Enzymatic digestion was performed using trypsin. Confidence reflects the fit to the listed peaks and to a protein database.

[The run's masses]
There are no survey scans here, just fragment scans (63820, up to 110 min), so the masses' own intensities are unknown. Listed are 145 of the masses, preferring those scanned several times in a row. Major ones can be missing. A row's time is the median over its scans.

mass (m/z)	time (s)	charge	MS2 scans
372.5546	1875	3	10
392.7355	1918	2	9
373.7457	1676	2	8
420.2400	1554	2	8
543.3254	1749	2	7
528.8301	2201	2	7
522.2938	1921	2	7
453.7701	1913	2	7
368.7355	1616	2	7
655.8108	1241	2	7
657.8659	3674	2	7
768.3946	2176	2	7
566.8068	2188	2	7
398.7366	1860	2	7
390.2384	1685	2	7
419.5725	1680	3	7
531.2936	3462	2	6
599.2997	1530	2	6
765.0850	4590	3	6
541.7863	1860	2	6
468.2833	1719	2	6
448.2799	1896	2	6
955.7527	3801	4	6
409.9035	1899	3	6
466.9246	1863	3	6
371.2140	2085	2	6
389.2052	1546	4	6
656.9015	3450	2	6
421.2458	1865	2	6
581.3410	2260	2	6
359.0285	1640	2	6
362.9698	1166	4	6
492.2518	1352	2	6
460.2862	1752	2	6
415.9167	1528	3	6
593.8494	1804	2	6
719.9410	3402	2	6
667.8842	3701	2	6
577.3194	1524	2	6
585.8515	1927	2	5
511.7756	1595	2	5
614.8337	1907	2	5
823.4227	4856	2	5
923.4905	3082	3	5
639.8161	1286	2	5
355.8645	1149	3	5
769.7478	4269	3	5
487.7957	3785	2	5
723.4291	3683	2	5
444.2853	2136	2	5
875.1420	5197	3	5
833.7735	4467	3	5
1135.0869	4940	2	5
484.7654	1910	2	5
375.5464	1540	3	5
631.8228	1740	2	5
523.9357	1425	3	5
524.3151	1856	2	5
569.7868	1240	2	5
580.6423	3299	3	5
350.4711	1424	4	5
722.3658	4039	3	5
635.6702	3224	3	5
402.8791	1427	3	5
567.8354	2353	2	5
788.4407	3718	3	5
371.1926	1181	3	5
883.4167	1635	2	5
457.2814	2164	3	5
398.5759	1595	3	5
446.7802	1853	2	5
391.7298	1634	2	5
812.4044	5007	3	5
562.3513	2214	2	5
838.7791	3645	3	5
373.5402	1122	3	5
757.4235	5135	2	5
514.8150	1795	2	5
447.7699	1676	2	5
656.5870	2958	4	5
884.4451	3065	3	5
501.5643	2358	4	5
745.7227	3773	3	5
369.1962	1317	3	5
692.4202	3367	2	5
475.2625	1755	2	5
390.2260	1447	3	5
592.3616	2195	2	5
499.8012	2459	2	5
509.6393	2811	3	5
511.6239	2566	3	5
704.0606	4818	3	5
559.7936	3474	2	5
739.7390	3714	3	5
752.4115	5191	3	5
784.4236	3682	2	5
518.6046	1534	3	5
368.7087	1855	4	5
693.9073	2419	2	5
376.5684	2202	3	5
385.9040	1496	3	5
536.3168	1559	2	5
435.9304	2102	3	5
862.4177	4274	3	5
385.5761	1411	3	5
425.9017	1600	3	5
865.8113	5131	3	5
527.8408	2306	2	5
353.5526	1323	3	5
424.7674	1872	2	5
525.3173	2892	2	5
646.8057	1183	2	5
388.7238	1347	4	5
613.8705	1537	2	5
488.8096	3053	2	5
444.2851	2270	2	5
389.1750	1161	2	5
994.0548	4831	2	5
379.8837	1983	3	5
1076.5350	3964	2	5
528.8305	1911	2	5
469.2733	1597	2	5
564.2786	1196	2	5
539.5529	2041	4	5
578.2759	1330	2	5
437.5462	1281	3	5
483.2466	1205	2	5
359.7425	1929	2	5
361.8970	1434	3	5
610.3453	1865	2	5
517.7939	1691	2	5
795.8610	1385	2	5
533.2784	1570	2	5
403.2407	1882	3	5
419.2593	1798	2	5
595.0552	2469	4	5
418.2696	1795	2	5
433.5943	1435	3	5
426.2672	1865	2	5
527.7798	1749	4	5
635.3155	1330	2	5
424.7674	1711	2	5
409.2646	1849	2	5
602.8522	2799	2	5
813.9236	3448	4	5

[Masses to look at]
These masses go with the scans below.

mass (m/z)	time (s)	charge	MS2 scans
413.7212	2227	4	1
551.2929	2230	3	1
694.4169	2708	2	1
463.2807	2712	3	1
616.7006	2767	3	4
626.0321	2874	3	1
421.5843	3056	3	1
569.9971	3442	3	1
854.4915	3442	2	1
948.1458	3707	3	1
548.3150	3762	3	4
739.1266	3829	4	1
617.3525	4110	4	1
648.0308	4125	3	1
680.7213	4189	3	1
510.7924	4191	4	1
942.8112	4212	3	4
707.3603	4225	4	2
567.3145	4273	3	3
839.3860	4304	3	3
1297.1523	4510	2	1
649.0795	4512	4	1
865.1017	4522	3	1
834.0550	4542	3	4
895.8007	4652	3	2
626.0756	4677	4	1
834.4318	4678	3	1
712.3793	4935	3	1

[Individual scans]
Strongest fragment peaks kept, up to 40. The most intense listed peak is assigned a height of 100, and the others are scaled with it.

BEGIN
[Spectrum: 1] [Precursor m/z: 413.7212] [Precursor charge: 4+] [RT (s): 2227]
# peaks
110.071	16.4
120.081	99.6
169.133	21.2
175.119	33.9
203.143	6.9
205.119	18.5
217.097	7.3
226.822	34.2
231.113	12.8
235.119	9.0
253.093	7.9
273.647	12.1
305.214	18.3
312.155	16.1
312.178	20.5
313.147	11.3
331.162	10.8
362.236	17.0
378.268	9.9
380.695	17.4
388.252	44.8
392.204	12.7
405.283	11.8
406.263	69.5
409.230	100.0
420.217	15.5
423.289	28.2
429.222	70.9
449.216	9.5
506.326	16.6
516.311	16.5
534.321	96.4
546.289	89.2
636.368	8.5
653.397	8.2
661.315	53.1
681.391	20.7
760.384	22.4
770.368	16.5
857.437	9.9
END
Peaks accounted for:
m/z 110.071: imm H
m/z 120.081: imm F
m/z 175.119: y1
m/z 205.119: y3++
m/z 235.119: internal HP
m/z 253.093: internal DH
m/z 273.647: y4++
m/z 305.214: tag ion
m/z 312.155: internal PVD
m/z 312.178: y2
m/z 331.162: y5++
m/z 378.268: a1
m/z 380.695: y6++
m/z 392.204: y3-NH3
m/z 406.263: b1
m/z 409.230: y3
m/z 420.217: y7-H2O++
m/z 429.222: y7++
m/z 449.216: internal PVDH
m/z 506.326: a2
m/z 516.311: b2-H2O
m/z 534.321: b2
m/z 546.289: y4
m/z 653.397: a3
m/z 661.315: y5
m/z 681.391: b3
m/z 760.384: y6
m/z 857.437: y7
Proposed sequence: (tmtpro)-TQFNPVDHPHR [firm, 99%]

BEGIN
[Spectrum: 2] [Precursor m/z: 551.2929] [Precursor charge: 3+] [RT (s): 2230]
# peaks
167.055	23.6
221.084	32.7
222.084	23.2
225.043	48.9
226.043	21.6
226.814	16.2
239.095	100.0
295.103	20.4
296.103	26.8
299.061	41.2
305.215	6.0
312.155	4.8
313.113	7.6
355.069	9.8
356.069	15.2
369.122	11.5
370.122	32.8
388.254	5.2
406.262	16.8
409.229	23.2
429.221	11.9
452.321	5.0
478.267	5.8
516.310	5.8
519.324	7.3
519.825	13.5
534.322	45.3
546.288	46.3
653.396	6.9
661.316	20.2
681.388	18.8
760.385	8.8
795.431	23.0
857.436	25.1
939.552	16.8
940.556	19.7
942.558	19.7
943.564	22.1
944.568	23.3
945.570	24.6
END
The same neutral mass as scan 1, in a different charge state and at about the same time. Recurring here: scan 1's b2, b3, y3, y4, y5, y6, y7 and y7++.
Peaks accounted for:
m/z 305.215: tag ion
m/z 312.155: internal PVD
m/z 406.262: b1
m/z 409.229: y3
m/z 429.221: y7++
m/z 516.310: b2-H2O
m/z 534.322: b2
m/z 546.288: y4
m/z 653.396: a3
m/z 661.316: y5
m/z 681.388: b3
m/z 760.385: y6
m/z 795.431: b4
m/z 857.436: y7
Proposed sequence: (tmtpro)-TQFNPVDHPHR [firm, 99%]

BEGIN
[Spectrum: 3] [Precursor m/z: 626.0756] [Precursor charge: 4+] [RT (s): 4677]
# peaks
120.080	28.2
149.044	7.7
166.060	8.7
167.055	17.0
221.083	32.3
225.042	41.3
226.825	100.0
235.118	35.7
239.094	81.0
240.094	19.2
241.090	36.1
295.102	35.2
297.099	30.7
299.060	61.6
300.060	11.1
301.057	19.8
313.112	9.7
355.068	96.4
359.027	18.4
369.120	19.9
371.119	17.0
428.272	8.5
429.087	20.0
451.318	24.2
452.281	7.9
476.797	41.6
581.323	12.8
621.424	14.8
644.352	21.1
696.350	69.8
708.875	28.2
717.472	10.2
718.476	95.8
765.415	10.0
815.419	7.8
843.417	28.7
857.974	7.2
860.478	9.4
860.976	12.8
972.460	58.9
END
Peaks accounted for:
m/z 120.080: imm F
m/z 428.272: y5++
m/z 451.318: y1
m/z 452.281: b1
m/z 476.797: y6++
m/z 581.323: b2
m/z 621.424: y3
m/z 644.352: y9++
m/z 696.350: b3
m/z 708.875: y10++
m/z 718.476: y4
m/z 765.415: y11++
m/z 815.419: a4
m/z 843.417: b4
m/z 972.460: b5
Proposed sequence: (tmtpro)-FEDFEIEGYDPHPGIK(tmtpro) [firm, 99%]

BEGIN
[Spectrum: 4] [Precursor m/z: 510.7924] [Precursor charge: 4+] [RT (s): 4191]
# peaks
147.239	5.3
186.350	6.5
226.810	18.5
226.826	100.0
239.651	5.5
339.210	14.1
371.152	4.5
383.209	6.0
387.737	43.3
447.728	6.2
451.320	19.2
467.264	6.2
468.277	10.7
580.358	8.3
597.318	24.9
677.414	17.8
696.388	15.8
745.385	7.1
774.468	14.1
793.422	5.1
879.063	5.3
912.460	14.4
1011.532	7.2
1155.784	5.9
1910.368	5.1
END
Peaks accounted for:
m/z 339.210: y3++
m/z 387.737: y4++
m/z 451.320: y1
m/z 468.277: b1
m/z 580.358: y2
m/z 597.318: b2
m/z 677.414: y3
m/z 696.388: b3
m/z 774.468: y4
m/z 912.460: b5
m/z 1011.532: b6
Proposed sequence: (tmtpro)-YEVSEVIAAPPEK(tmtpro) [firm, 99%]

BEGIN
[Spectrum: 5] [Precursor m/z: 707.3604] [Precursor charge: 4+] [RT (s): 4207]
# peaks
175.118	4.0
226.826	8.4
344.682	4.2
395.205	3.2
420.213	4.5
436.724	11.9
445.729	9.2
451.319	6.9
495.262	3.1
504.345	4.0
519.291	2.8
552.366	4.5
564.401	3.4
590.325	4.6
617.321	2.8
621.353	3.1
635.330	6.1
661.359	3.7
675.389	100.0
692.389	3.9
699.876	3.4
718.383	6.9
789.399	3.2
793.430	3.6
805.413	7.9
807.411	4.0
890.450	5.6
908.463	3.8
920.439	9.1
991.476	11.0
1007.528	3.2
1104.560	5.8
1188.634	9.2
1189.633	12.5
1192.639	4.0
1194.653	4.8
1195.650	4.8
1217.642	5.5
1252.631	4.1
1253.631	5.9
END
Peaks accounted for:
m/z 175.118: y1
m/z 519.291: y5
m/z 590.325: y6
m/z 617.321: b4-H2O
m/z 635.330: b4
m/z 661.359: y7
m/z 718.383: y8
m/z 789.399: b6-H2O
m/z 805.413: y9
m/z 807.411: b6
m/z 890.450: b7-H2O
m/z 908.463: b7
m/z 920.439: y10
m/z 991.476: y11
m/z 1007.528: b8
m/z 1104.560: y12
m/z 1217.642: y13
Proposed sequence: (tmtpro)-N(deam)GGTATTVSMGNGGVLLADSGAAVSGTR [good, 95%]

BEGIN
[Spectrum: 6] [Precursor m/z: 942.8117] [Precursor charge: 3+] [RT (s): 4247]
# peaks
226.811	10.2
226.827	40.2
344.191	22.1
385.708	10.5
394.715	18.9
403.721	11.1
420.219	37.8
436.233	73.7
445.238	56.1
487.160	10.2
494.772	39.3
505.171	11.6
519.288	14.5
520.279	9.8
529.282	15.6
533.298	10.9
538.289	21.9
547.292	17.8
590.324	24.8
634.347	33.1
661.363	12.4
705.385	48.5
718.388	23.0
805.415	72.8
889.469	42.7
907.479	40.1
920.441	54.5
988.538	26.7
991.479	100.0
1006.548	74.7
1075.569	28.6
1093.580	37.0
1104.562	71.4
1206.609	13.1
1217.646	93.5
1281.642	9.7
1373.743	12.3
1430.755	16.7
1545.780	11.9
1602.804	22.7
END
The same neutral mass as scan 5, in a different charge state. A modification may sit on another residue here, which would move the fragments between the two sites. Shared peaks include scan 5's y6, y7, y8, y9, y10, y11, y12 and y13.
Peaks accounted for:
m/z 420.219: y4
m/z 519.288: y5
m/z 533.298: b3
m/z 590.324: y6
m/z 634.347: b4
m/z 661.363: y7
m/z 705.385: b5
m/z 718.388: y8
m/z 805.415: y9
m/z 889.469: b7-H2O
m/z 907.479: b7
m/z 920.441: y10
m/z 988.538: b8-H2O
m/z 991.479: y11
m/z 1006.548: b8
m/z 1075.569: b9-H2O
m/z 1093.580: b9
m/z 1104.562: y12
m/z 1206.609: b10-H2O
m/z 1217.646: y13
m/z 1281.642: b11
m/z 1373.743: y15
m/z 1430.755: y16
m/z 1545.780: y17
m/z 1602.804: y18
Proposed sequence: (tmtpro)-NGGTATTVSMGN(deam)GGVLLADSGAAVSGTR [firm, 98%]

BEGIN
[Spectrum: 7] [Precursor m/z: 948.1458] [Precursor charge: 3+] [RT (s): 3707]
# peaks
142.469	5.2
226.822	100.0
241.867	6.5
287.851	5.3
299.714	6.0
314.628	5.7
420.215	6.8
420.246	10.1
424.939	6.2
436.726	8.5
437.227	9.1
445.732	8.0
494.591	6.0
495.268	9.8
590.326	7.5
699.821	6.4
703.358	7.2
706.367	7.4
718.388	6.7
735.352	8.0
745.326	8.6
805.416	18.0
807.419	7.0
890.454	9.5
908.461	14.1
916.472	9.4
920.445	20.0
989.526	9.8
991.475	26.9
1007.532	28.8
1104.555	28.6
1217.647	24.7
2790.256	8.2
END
Against scan 6, this peptide measures about 16.00 Da heavier. Shared peaks include that scan's y4, y6, y8, y9, y10, y11, y12 and y13.
Peaks accounted for:
m/z 420.215: y4
m/z 420.246: b1
m/z 590.326: y6
m/z 706.367: b5
m/z 718.388: y8
m/z 805.416: y9
m/z 807.419: b6
m/z 890.454: b7-H2O
m/z 908.461: b7
m/z 920.445: y10
m/z 989.526: b8-H2O
m/z 991.475: y11
m/z 1007.532: b8
m/z 1104.555: y12
m/z 1217.647: y13
Proposed sequence: (tmtpro)-N(deam)GGTATTVSM(ox)GNGGVLLADSGAAVSGTR [good, 90%]

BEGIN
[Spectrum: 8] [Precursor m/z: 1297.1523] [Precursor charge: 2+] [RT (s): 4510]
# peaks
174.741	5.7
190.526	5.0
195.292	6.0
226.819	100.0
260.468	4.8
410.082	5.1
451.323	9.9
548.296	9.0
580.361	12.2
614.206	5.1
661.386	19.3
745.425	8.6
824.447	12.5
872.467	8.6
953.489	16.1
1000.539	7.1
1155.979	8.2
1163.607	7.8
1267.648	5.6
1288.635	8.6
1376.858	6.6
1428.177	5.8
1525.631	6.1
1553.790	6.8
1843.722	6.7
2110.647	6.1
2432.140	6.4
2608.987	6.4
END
Peaks accounted for:
m/z 451.323: y1
m/z 548.296: b2
m/z 580.361: y2
m/z 661.386: b3
m/z 824.447: b4
m/z 872.467: y4
m/z 953.489: b5
m/z 1000.539: y5
m/z 1163.607: y6
m/z 1267.648: b8
m/z 1288.635: precursor-NH3++
m/z 1553.790: y9
Proposed sequence: (tmtpro)-NELYESINYYQYEEK(tmtpro) [firm, 99%]

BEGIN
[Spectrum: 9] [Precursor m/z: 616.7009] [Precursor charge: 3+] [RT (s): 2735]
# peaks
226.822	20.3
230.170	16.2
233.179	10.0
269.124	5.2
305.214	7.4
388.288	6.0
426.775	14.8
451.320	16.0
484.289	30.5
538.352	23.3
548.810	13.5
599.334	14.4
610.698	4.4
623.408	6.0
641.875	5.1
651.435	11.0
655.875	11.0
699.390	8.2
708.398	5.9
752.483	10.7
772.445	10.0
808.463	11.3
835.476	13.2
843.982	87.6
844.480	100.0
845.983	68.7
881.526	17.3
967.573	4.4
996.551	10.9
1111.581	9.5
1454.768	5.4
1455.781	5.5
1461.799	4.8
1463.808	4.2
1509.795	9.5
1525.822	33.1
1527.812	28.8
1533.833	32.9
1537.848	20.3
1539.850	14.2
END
Peaks accounted for:
m/z 305.214: tag ion
m/z 426.775: b2++
m/z 451.320: y1
m/z 484.289: b3++
m/z 538.352: y2
m/z 548.810: b4++
m/z 599.334: b5++
m/z 610.698: precursor-H2O+++
m/z 651.435: y3
m/z 655.875: b6++
m/z 699.390: b7++
m/z 752.483: y4
m/z 881.526: y5
m/z 967.573: b3
m/z 996.551: y6
m/z 1111.581: y7
Proposed sequence: (tmtpro)-K(tmtpro)DDETLSK(tmtpro) [firm, 99%]

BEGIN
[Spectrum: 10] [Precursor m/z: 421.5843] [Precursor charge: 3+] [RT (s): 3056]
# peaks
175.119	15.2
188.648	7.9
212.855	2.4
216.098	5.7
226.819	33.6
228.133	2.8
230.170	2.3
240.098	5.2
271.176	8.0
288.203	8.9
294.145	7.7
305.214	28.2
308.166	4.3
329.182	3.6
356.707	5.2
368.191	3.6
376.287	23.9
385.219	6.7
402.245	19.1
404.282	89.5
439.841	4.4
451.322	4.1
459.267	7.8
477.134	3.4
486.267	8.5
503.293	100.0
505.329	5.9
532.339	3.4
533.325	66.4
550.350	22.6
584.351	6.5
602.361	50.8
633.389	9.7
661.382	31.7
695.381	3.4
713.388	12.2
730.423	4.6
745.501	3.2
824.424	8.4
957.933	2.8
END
Peaks accounted for:
m/z 175.119: y1
m/z 216.098: internal TN
m/z 228.133: internal QV
m/z 271.176: y2-NH3
m/z 288.203: y2
m/z 305.214: tag ion
m/z 329.182: internal QVT
m/z 356.707: y6-H2O++
m/z 376.287: a1
m/z 385.219: y3-NH3
m/z 402.245: y3
m/z 404.282: b1
m/z 486.267: y4-NH3
m/z 503.293: y4
m/z 505.329: a2
m/z 533.325: b2
m/z 584.351: y5-H2O
m/z 602.361: y5
m/z 633.389: a3
m/z 661.382: b3
m/z 713.388: y6-NH3
m/z 730.423: y6
Proposed sequence: (tmtpro)-VEQVTNLR [firm, 99%]

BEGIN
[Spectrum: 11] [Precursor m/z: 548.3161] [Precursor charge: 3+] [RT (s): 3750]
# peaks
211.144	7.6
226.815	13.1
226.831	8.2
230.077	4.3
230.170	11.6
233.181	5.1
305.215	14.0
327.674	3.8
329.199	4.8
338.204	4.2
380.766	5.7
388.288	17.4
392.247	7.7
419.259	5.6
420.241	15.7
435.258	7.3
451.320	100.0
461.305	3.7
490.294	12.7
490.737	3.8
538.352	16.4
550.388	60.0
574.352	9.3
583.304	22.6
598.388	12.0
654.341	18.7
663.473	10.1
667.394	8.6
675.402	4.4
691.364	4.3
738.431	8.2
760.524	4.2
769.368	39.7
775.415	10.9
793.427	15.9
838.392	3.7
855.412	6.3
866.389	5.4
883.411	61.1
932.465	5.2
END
Peaks accounted for:
m/z 211.144: internal PL
m/z 230.077: internal DN
m/z 305.215: tag ion
m/z 380.766: y4++
m/z 392.247: a1
m/z 420.241: b1
m/z 451.320: y1
m/z 550.388: y2
m/z 583.304: b2
m/z 654.341: b3
m/z 663.473: y3
m/z 760.524: y4
m/z 769.368: b4
m/z 855.412: a5
m/z 866.389: b5-NH3
m/z 883.411: b5
Proposed sequence: (tmtpro)-DYADNPLVK(tmtpro) [firm, 99%]

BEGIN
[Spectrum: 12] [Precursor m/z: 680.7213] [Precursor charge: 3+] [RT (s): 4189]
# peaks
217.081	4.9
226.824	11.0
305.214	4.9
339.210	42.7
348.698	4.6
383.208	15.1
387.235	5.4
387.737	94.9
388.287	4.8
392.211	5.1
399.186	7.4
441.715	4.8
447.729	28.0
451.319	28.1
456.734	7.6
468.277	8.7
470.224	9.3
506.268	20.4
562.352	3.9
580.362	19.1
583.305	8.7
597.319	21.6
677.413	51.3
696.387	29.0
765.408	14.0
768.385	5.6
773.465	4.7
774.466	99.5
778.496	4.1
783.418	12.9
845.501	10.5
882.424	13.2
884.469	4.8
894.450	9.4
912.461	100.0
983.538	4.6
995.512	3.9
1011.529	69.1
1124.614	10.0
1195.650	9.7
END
Same neutral mass as scan 4, in a different charge state and at about the same time. The peaks in common include that scan's b5, b6, y1, y2, y3, y3++, y4 and y4++.
Peaks accounted for:
m/z 217.081: internal SE
m/z 305.214: tag ion
m/z 339.210: y3++
m/z 387.737: y4++
m/z 451.319: y1
m/z 468.277: b1
m/z 562.352: y2-H2O
m/z 580.362: y2
m/z 597.319: b2
m/z 677.413: y3
m/z 696.387: b3
m/z 765.408: b4-H2O
m/z 774.466: y4
m/z 783.418: b4
m/z 845.501: y5
m/z 884.469: a5
m/z 894.450: b5-H2O
m/z 912.461: b5
m/z 983.538: a6
m/z 1011.529: b6
m/z 1124.614: b7
m/z 1195.650: b8
Proposed sequence: (tmtpro)-YEVSEVIAAPPEK(tmtpro) [firm, 99%]

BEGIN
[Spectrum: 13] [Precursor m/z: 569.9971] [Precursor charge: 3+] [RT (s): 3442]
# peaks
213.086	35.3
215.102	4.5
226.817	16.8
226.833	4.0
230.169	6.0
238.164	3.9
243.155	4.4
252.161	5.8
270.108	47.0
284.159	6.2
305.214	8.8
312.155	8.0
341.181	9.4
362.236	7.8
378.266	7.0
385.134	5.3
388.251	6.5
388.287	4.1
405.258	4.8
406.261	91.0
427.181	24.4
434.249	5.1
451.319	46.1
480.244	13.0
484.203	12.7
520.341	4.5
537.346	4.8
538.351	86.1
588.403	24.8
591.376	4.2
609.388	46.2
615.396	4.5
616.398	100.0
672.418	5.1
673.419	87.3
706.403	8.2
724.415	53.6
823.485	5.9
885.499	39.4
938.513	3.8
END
Peaks accounted for:
m/z 213.086: internal PD
m/z 215.102: internal DV
m/z 270.108: internal GPD
m/z 305.214: tag ion
m/z 312.155: internal PDV
m/z 378.266: a1
m/z 406.261: b1
m/z 427.181: internal PDVD
m/z 451.319: y1
m/z 480.244: internal PLGPD
m/z 520.341: y2-H2O
m/z 538.351: y2
m/z 588.403: a3
m/z 591.376: y3-H2O
m/z 609.388: y3
m/z 616.398: b3
m/z 673.419: b4
m/z 706.403: y4-H2O
m/z 724.415: y4
m/z 823.485: y5
m/z 885.499: b6
m/z 938.513: y6
Proposed sequence: (tmtpro)-TPLGPDVDASK(tmtpro) [firm, 99%]

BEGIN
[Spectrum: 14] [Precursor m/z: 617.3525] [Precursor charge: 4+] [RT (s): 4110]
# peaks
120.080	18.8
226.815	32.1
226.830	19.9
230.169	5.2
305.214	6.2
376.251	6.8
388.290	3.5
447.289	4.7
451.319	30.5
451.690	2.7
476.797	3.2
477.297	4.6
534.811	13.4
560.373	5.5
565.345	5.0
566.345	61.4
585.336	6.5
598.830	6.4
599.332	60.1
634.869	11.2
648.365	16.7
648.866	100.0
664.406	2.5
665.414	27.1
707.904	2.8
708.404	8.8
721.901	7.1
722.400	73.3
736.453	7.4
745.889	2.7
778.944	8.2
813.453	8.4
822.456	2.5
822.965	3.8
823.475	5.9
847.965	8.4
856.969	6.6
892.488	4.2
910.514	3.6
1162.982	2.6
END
Peaks accounted for:
m/z 120.080: imm F
m/z 305.214: tag ion
m/z 451.319: y1
m/z 477.297: b3++
m/z 534.811: b4++
m/z 566.345: y2
m/z 599.332: b5++
m/z 648.866: b6++
m/z 665.414: y3
m/z 722.400: b7++
m/z 736.453: y4
m/z 778.944: b8++
m/z 813.453: b9-H2O++
m/z 822.456: b9++
m/z 823.475: y5
m/z 856.969: b10-H2O++
m/z 892.488: b11-H2O++
m/z 910.514: y6
Proposed sequence: (tmtpro)-SK(tmtpro)EDEVFLSSAVDK(tmtpro) [firm, 99%]

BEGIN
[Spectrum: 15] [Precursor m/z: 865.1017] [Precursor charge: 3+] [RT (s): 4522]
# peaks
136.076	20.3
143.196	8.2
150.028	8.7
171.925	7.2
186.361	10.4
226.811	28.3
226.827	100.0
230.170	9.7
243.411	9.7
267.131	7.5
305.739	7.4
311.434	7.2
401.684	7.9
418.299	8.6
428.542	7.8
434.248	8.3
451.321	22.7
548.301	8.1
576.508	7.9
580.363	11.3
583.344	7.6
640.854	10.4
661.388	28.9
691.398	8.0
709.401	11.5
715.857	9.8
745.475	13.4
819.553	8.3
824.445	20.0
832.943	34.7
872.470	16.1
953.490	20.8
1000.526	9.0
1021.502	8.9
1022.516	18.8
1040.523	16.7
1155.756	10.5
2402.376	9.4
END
The same neutral mass as scan 8, at another charge and at about the same time. The peaks in common include scan 8's b2, b3, b4, b5, y1, y2, y4 and y5.
Peaks accounted for:
m/z 136.076: imm Y
m/z 451.321: y1
m/z 548.301: b2
m/z 580.363: y2
m/z 661.388: b3
m/z 691.398: y3-H2O
m/z 709.401: y3
m/z 824.445: b4
m/z 872.470: y4
m/z 953.490: b5
m/z 1000.526: y5
m/z 1022.516: b6-H2O
m/z 1040.523: b6
Proposed sequence: (tmtpro)-NELYESINYYQYEEK(tmtpro) [firm, 99%]

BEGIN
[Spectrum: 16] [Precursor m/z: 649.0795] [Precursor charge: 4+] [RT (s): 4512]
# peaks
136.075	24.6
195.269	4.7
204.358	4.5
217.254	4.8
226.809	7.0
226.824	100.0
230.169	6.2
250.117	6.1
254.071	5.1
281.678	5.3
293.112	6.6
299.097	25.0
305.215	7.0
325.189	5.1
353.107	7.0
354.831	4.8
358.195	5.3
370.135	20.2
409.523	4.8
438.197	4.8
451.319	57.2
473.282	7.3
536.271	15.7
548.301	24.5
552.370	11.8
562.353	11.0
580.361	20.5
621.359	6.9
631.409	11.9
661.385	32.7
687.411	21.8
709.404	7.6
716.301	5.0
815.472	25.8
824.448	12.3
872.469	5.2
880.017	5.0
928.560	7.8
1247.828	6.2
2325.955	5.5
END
The same neutral mass as scan 8, in a different charge state and at about the same time. Shared peaks include scan 8's b2, b3, b4, y1, y2 and y4.
Peaks accounted for:
m/z 136.075: imm Y
m/z 281.678: y2-H2O++
m/z 305.215: tag ion
m/z 451.319: y1
m/z 548.301: b2
m/z 562.353: y2-H2O
m/z 580.361: y2
m/z 661.385: b3
m/z 709.404: y3
m/z 824.448: b4
m/z 872.469: y4
Proposed sequence: (tmtpro)-NELYESINYYQYEEK(tmtpro) [firm, 99%]

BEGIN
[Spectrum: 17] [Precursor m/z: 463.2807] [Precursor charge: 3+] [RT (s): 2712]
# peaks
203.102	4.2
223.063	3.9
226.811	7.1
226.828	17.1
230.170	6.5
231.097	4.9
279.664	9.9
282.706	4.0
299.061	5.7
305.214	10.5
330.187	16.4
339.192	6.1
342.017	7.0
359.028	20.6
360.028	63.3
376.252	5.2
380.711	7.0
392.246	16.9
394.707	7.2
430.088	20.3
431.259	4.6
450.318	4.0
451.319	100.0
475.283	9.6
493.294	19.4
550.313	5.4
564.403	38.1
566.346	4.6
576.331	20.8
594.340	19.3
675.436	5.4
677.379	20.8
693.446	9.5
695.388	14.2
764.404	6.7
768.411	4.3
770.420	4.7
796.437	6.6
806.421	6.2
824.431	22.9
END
Peaks accounted for:
m/z 203.102: internal TT
m/z 231.097: internal TE
m/z 282.706: y2++
m/z 305.214: tag ion
m/z 392.246: b1
m/z 451.319: y1
m/z 475.283: b2-H2O
m/z 493.294: b2
m/z 564.403: y2
m/z 566.346: a3
m/z 576.331: b3-H2O
m/z 594.340: b3
m/z 675.436: y3-H2O
m/z 677.379: b4-H2O
m/z 693.446: y3
m/z 695.388: b4
m/z 796.437: a5
m/z 806.421: b5-H2O
m/z 824.431: b5
Proposed sequence: (tmtpro)-STTTELK(tmtpro) [firm, 99%]

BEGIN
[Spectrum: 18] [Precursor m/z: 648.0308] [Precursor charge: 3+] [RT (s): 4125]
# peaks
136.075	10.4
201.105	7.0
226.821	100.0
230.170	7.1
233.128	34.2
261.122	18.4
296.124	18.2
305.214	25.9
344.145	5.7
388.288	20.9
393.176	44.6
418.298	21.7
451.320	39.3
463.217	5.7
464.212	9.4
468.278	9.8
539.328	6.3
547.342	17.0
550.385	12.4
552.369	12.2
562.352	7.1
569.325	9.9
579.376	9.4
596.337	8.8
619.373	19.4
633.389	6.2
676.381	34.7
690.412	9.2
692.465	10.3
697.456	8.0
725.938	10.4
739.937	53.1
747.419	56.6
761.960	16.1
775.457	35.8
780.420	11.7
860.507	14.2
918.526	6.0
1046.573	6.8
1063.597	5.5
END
Peaks accounted for:
m/z 136.075: imm Y
m/z 233.128: internal PY-CO
m/z 261.122: internal PY
m/z 296.124: y2
m/z 305.214: tag ion
m/z 393.176: y3
m/z 418.298: b1
m/z 464.212: y4
m/z 547.342: b2
m/z 562.352: internal EK(tmtpro)
m/z 619.373: internal GEK(tmtpro)
m/z 633.389: internal EK(tmtpro)A
m/z 676.381: b3
m/z 690.412: internal GEK(tmtpro)A
m/z 739.937: b8++
m/z 747.419: b4
m/z 775.457: b9++
m/z 860.507: b5
m/z 1046.573: b7
Proposed sequence: (tmtpro)-IEEALGEK(tmtpro)APYN [firm, 99%]

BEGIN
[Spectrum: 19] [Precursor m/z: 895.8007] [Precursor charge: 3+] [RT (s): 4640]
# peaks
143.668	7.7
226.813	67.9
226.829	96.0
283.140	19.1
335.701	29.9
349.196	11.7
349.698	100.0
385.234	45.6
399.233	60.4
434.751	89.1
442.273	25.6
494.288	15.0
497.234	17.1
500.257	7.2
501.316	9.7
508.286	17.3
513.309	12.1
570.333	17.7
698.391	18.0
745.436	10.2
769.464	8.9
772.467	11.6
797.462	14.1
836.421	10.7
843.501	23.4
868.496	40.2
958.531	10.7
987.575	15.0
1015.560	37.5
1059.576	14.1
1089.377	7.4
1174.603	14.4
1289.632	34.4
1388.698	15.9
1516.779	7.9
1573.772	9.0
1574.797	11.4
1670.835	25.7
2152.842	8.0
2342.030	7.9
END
Peaks accounted for:
m/z 283.140: internal PGGA
m/z 349.698: b4++
m/z 399.233: b5++
m/z 434.751: b6++
m/z 442.273: b1
m/z 497.234: internal PGGAVD
m/z 501.316: y5
m/z 508.286: b7++
m/z 513.309: b2
m/z 570.333: b3
m/z 698.391: b4
m/z 769.464: a5
m/z 772.467: y8
m/z 797.462: b5
m/z 843.501: y9
m/z 868.496: b6
m/z 958.531: y10
m/z 987.575: a7
m/z 1015.560: b7
m/z 1059.576: y11
m/z 1174.603: y12
m/z 1289.632: y13
m/z 1388.698: y14
m/z 1573.772: y17
m/z 1670.835: y18
Proposed sequence: (tmtpro)-HAGQVAFPGGAVDDTDASAIAAALR [firm, 99%]

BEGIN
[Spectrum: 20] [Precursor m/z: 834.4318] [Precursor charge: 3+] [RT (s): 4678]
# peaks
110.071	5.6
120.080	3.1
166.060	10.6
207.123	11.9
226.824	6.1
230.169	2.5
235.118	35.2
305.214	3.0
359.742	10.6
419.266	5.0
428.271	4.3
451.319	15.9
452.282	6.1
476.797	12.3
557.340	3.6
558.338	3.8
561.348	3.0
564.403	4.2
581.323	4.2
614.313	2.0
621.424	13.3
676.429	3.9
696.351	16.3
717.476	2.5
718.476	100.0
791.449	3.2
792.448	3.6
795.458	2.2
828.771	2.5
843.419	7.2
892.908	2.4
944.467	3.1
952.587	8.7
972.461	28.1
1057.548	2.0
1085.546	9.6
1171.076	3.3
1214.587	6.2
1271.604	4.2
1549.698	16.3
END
The same neutral mass as scan 3, at another charge and at about the same time. Recurring here: scan 3's b3, b4, b5, y1, y3, y4, y5++ and y6++.
Peaks accounted for:
m/z 110.071: imm H
m/z 120.080: imm F
m/z 207.123: internal PH-CO
m/z 235.118: internal PH
m/z 305.214: tag ion
m/z 359.742: y4++
m/z 428.271: y5++
m/z 451.319: y1
m/z 452.282: b1
m/z 476.797: y6++
m/z 564.403: y2
m/z 581.323: b2
m/z 621.424: y3
m/z 696.351: b3
m/z 718.476: y4
m/z 843.419: b4
m/z 944.467: a5
m/z 952.587: y6
m/z 972.461: b5
m/z 1057.548: a6
m/z 1085.546: b6
m/z 1214.587: b7
m/z 1271.604: b8
m/z 1549.698: b10
Proposed sequence: (tmtpro)-FEDFEIEGYDPHPGIK(tmtpro) [firm, 99%]

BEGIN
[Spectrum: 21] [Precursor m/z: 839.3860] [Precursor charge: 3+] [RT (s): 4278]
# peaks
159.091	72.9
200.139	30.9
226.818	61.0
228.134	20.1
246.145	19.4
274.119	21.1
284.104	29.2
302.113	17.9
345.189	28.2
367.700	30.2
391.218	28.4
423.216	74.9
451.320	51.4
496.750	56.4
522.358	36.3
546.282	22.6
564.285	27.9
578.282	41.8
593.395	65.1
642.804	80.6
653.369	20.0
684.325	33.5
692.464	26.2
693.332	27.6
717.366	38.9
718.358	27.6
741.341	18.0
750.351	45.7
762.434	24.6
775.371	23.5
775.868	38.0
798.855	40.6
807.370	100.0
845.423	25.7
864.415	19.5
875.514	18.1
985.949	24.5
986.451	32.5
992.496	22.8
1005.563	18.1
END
Peaks accounted for:
m/z 159.091: imm W
m/z 228.134: y2-H2O
m/z 246.145: y2
m/z 274.119: internal DW-CO
m/z 302.113: internal DW
m/z 423.216: b5++
m/z 496.750: b6++
m/z 578.282: b7++
m/z 642.804: b8++
m/z 653.369: b4-CH4SO
m/z 684.325: b9-H2O++
m/z 693.332: b9++
m/z 717.366: b4
m/z 741.341: b10-H2O++
m/z 750.351: b10++
m/z 798.855: b11-NH3++
m/z 807.370: b11++
m/z 845.423: b5
m/z 985.949: b14++
m/z 986.451: b14++ M+1
m/z 992.496: b6
Proposed sequence: (tmtpro)-M(ox)AGHQFYETNNIEDWNLN [firm, 99%]
Likely interfering peptide: (tmtpro)-ATIDGLENM(ox)NSPEMVAAK(tmtpro) (3+, m/z 839.10): y1 451.320, y2 522.358, y3 593.395, y4 692.464, b5 762.434, b6 875.514

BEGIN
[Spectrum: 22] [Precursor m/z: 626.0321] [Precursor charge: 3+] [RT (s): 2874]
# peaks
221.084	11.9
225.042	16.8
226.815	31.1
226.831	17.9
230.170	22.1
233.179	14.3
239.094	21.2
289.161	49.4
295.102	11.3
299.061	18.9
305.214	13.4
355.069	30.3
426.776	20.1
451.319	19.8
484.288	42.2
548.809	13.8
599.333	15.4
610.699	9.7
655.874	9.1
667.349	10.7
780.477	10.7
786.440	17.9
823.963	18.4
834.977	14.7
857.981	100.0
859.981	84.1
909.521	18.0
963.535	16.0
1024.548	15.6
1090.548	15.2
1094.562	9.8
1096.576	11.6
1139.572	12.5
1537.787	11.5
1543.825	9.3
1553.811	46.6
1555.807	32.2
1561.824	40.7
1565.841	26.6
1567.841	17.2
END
Relative to scan 9, this peptide measures about 27.99 Da heavier. Shared peaks include that scan's b2++, b3++, b4++, b5++, b6++ and y1. Moved by the same mass: scan 9's y4 to 780.477, y5 to 909.521, y6 to 1024.548, y7 to 1139.572.
Peaks accounted for:
m/z 305.214: tag ion
m/z 426.776: b2++
m/z 451.319: y1
m/z 484.288: b3++
m/z 548.809: b4++
m/z 599.333: b5++
m/z 655.874: b6++
m/z 780.477: y4
m/z 909.521: y5
m/z 1024.548: y6
m/z 1139.572: y7
Proposed sequence: (tmtpro)-K(tmtpro)DDETLS(fo)K(tmtpro) [good, 90%]

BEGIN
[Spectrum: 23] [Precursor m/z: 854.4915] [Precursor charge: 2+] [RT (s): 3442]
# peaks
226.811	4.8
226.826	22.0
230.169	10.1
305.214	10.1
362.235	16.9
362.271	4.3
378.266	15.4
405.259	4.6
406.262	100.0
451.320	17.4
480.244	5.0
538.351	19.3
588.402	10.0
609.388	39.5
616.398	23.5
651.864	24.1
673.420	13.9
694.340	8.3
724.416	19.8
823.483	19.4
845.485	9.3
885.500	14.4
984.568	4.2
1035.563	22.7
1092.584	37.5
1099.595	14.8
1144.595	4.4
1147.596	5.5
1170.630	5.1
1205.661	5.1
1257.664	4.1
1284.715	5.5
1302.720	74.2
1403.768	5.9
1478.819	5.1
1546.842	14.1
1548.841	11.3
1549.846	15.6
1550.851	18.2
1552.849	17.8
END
Same neutral mass as scan 13, in a different charge state and at about the same time. Recurring here: scan 13's b3, b4, b6, y1, y2, y3, y4 and y5.
Peaks accounted for:
m/z 305.214: tag ion
m/z 378.266: a1
m/z 406.262: b1
m/z 451.320: y1
m/z 480.244: internal PLGPD
m/z 538.351: y2
m/z 588.402: a3
m/z 609.388: y3
m/z 616.398: b3
m/z 651.864: y10++
m/z 673.420: b4
m/z 724.416: y4
m/z 823.483: y5
m/z 845.485: precursor-H2O++
m/z 885.500: b6
m/z 984.568: b7
m/z 1035.563: y7
m/z 1092.584: y8
m/z 1099.595: b8
m/z 1170.630: b9
m/z 1205.661: y9
m/z 1257.664: b10
m/z 1284.715: y10-H2O
m/z 1302.720: y10
Proposed sequence: (tmtpro)-TPLGPDVDASK(tmtpro) [firm, 99%]

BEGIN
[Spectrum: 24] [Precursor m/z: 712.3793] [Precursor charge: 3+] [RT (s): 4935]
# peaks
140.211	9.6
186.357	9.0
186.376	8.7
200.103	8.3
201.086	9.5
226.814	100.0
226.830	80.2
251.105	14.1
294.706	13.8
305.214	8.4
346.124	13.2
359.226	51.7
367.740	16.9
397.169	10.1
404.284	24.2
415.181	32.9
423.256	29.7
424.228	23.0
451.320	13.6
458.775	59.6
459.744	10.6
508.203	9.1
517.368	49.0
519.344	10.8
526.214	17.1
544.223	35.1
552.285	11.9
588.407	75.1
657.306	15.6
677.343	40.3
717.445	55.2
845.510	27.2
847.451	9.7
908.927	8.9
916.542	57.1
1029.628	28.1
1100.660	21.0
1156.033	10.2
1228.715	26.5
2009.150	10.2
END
Peaks accounted for:
m/z 251.105: y2
m/z 305.214: tag ion
m/z 346.124: internal TDE
m/z 404.284: b1
m/z 415.181: internal PTTD
m/z 517.368: b2
m/z 544.223: internal PTTDE
m/z 588.407: b3
m/z 657.306: internal PTTDEL
m/z 717.445: b4
m/z 845.510: b5
m/z 916.542: b6
m/z 1029.628: b7
m/z 1100.660: b8
m/z 1228.715: b9
Proposed sequence: (tmtpro)-VLAEQALAQPTTDELMT [firm, 99%]

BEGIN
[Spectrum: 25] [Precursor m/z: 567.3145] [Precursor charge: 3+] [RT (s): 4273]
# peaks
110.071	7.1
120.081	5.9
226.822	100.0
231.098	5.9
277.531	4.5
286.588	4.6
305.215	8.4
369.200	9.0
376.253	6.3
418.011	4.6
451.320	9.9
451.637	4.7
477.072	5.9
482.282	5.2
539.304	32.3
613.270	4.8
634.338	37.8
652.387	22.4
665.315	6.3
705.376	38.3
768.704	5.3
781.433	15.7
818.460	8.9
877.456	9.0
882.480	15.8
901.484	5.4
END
Peaks accounted for:
m/z 110.071: imm H
m/z 231.098: internal TE
m/z 305.215: tag ion
m/z 369.200: y3
m/z 376.253: b1
m/z 482.282: y4
m/z 539.304: y5
m/z 634.338: b3
m/z 652.387: y6
m/z 705.376: b4
m/z 781.433: y7
m/z 818.460: b5
m/z 882.480: y8
Proposed sequence: (tmtpro)-AEEALTELGLGHR [firm, 99%]

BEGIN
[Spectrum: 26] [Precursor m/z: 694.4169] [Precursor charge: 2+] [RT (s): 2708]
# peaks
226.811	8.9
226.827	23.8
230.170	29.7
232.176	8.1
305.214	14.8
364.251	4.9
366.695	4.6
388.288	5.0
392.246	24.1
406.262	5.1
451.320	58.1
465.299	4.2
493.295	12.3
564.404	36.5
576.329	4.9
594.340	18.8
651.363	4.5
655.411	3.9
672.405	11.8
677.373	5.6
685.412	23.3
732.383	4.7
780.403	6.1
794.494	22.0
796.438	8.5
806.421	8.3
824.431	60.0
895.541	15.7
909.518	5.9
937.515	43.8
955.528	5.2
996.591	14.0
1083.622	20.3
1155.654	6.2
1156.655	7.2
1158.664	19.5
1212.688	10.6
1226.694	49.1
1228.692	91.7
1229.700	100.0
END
The same neutral mass as scan 17, in a different charge state and at about the same time. The peaks in common include that scan's b1, b2, b3, b5, y1 and y2.
Peaks accounted for:
m/z 305.214: tag ion
m/z 364.251: a1
m/z 392.246: b1
m/z 451.320: y1
m/z 465.299: a2
m/z 493.295: b2
m/z 564.404: y2
m/z 576.329: b3-H2O
m/z 594.340: b3
m/z 677.373: b4-H2O
m/z 685.412: precursor-H2O++
m/z 794.494: y4
m/z 796.438: a5
m/z 806.421: b5-H2O
m/z 824.431: b5
m/z 895.541: y5
m/z 909.518: a6
m/z 937.515: b6
m/z 996.591: y6
Proposed sequence: (tmtpro)-STTTELK(tmtpro) [firm, 98%]

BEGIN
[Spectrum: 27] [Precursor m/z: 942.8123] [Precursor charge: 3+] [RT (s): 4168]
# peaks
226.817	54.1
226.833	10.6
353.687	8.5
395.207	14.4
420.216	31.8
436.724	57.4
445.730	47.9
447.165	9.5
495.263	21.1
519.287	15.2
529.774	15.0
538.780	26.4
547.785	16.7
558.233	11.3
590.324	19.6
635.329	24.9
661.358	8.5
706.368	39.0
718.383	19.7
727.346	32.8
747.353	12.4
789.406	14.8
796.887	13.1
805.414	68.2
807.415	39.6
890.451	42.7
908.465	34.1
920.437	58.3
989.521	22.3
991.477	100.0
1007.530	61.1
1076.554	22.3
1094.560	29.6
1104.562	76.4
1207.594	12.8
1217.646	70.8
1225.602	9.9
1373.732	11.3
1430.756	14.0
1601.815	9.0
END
Same precursor as scan 6. A modification may sit on another residue here, which would move the fragments between the two sites. Recurring here: scan 6's y8, y9, y10, y11, y12, y13, y15 and y16.
Peaks accounted for:
m/z 420.216: y4
m/z 519.287: y5
m/z 590.324: y6
m/z 635.329: b4
m/z 661.358: y7
m/z 706.368: b5
m/z 718.383: y8
m/z 789.406: b6-H2O
m/z 805.414: y9
m/z 807.415: b6
m/z 890.451: b7-H2O
m/z 908.465: b7
m/z 920.437: y10
m/z 989.521: b8-H2O
m/z 991.477: y11
m/z 1007.530: b8
m/z 1076.554: b9-H2O
m/z 1094.560: b9
m/z 1104.562: y12
m/z 1207.594: b10-H2O
m/z 1217.646: y13
m/z 1225.602: b10
m/z 1373.732: y15
m/z 1430.756: y16
m/z 1601.815: y18
Proposed sequence: (tmtpro)-N(deam)GGTATTVSMGNGGVLLADSGAAVSGTR [good, 95%]

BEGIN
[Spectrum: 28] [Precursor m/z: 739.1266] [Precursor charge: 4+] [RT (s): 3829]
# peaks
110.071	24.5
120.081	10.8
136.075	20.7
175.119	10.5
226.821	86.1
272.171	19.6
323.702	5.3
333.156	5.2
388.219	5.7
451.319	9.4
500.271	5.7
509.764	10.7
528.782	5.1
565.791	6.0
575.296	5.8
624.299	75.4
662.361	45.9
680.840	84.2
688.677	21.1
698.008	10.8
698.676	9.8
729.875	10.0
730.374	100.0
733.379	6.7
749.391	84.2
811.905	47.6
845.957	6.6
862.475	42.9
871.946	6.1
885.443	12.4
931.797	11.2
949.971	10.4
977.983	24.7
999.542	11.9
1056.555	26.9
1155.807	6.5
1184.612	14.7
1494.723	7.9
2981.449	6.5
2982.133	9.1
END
Peaks accounted for:
m/z 110.071: imm H
m/z 120.081: imm F
m/z 136.075: imm Y
m/z 175.119: y1
m/z 323.702: b3++
m/z 333.156: internal FQG
m/z 388.219: b4++
m/z 500.271: y9++
m/z 509.764: b6++
m/z 528.782: y10++
m/z 624.299: b9++
m/z 662.361: y6
m/z 680.840: b10++
m/z 698.008: b16+++
m/z 730.374: b11++
m/z 749.391: y7
m/z 811.905: b12++
m/z 862.475: y8
m/z 885.443: b13++
m/z 977.983: b15++
m/z 999.542: y9
m/z 1056.555: y10
m/z 1184.612: y11
Proposed sequence: (tmtpro)-ARNEQDGGDLVYFQGHISPGVYAR [firm, 99%]

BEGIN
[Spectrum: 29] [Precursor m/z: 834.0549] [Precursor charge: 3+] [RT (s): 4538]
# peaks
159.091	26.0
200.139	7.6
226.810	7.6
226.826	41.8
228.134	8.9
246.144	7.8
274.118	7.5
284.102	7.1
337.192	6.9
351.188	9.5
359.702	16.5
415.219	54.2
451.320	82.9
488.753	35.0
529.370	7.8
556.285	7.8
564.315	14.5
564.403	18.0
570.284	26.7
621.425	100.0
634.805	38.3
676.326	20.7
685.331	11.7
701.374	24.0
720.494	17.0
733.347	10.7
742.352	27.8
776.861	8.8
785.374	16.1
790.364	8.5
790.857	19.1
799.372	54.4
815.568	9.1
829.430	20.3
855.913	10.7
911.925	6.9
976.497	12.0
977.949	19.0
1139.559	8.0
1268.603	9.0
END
Against scan 21, this peptide measures about 15.99 Da lighter. The peaks in common include that scan's y2. Shifted by that mass, divided by the ion's charge: that scan's b4 to 701.374, b5 to 829.430, b5++ to 415.219, b6 to 976.497, b6++ to 488.753.
Peaks accounted for:
m/z 159.091: imm W
m/z 228.134: y2-H2O
m/z 246.144: y2
m/z 351.188: b4++
m/z 415.219: b5++
m/z 488.753: b6++
m/z 564.315: b3
m/z 570.284: b7++
m/z 634.805: b8++
m/z 676.326: b9-H2O++
m/z 685.331: b9++
m/z 701.374: b4
m/z 733.347: b10-H2O++
m/z 742.352: b10++
m/z 790.364: b11-H2O++
m/z 790.857: b11-NH3++
m/z 799.372: b11++
m/z 829.430: b5
m/z 855.913: b12++
m/z 911.925: b13-NH3++
m/z 976.497: b6
m/z 977.949: b14++
m/z 1139.559: b7
m/z 1268.603: b8
Proposed sequence: (tmtpro)-MAGHQFYETNNIEDWNLN [firm, 99%]

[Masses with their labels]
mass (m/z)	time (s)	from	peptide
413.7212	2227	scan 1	(tmtpro)-TQFNPVDHPHR
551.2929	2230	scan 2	(tmtpro)-TQFNPVDHPHR
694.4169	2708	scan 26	(tmtpro)-STTTELK(tmtpro)
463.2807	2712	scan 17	(tmtpro)-STTTELK(tmtpro)
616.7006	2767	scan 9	(tmtpro)-K(tmtpro)DDETLSK(tmtpro)
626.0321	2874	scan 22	(tmtpro)-K(tmtpro)DDETLS(fo)K(tmtpro)
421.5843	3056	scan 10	(tmtpro)-VEQVTNLR
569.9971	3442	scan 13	(tmtpro)-TPLGPDVDASK(tmtpro)
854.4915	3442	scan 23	(tmtpro)-TPLGPDVDASK(tmtpro)
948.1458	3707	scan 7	(tmtpro)-N(deam)GGTATTVSM(ox)GNGGVLLADSGAAVSGTR
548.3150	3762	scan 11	(tmtpro)-DYADNPLVK(tmtpro)
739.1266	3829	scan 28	(tmtpro)-ARNEQDGGDLVYFQGHISPGVYAR
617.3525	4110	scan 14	(tmtpro)-SK(tmtpro)EDEVFLSSAVDK(tmtpro)
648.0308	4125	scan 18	(tmtpro)-IEEALGEK(tmtpro)APYN
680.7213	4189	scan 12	(tmtpro)-YEVSEVIAAPPEK(tmtpro)
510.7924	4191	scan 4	(tmtpro)-YEVSEVIAAPPEK(tmtpro)
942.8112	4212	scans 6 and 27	(tmtpro)-NGGTATTVSMGN(deam)GGVLLADSGAAVSGTR
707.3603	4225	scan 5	(tmtpro)-N(deam)GGTATTVSMGNGGVLLADSGAAVSGTR
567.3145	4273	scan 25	(tmtpro)-AEEALTELGLGHR
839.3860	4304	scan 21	(tmtpro)-M(ox)AGHQFYETNNIEDWNLN
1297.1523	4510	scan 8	(tmtpro)-NELYESINYYQYEEK(tmtpro)
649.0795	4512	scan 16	(tmtpro)-NELYESINYYQYEEK(tmtpro)
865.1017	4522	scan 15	(tmtpro)-NELYESINYYQYEEK(tmtpro)
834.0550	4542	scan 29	(tmtpro)-MAGHQFYETNNIEDWNLN
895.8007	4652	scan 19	(tmtpro)-HAGQVAFPGGAVDDTDASAIAAALR
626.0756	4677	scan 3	(tmtpro)-FEDFEIEGYDPHPGIK(tmtpro)
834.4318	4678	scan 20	(tmtpro)-FEDFEIEGYDPHPGIK(tmtpro)
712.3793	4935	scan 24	(tmtpro)-VLAEQALAQPTTDELMT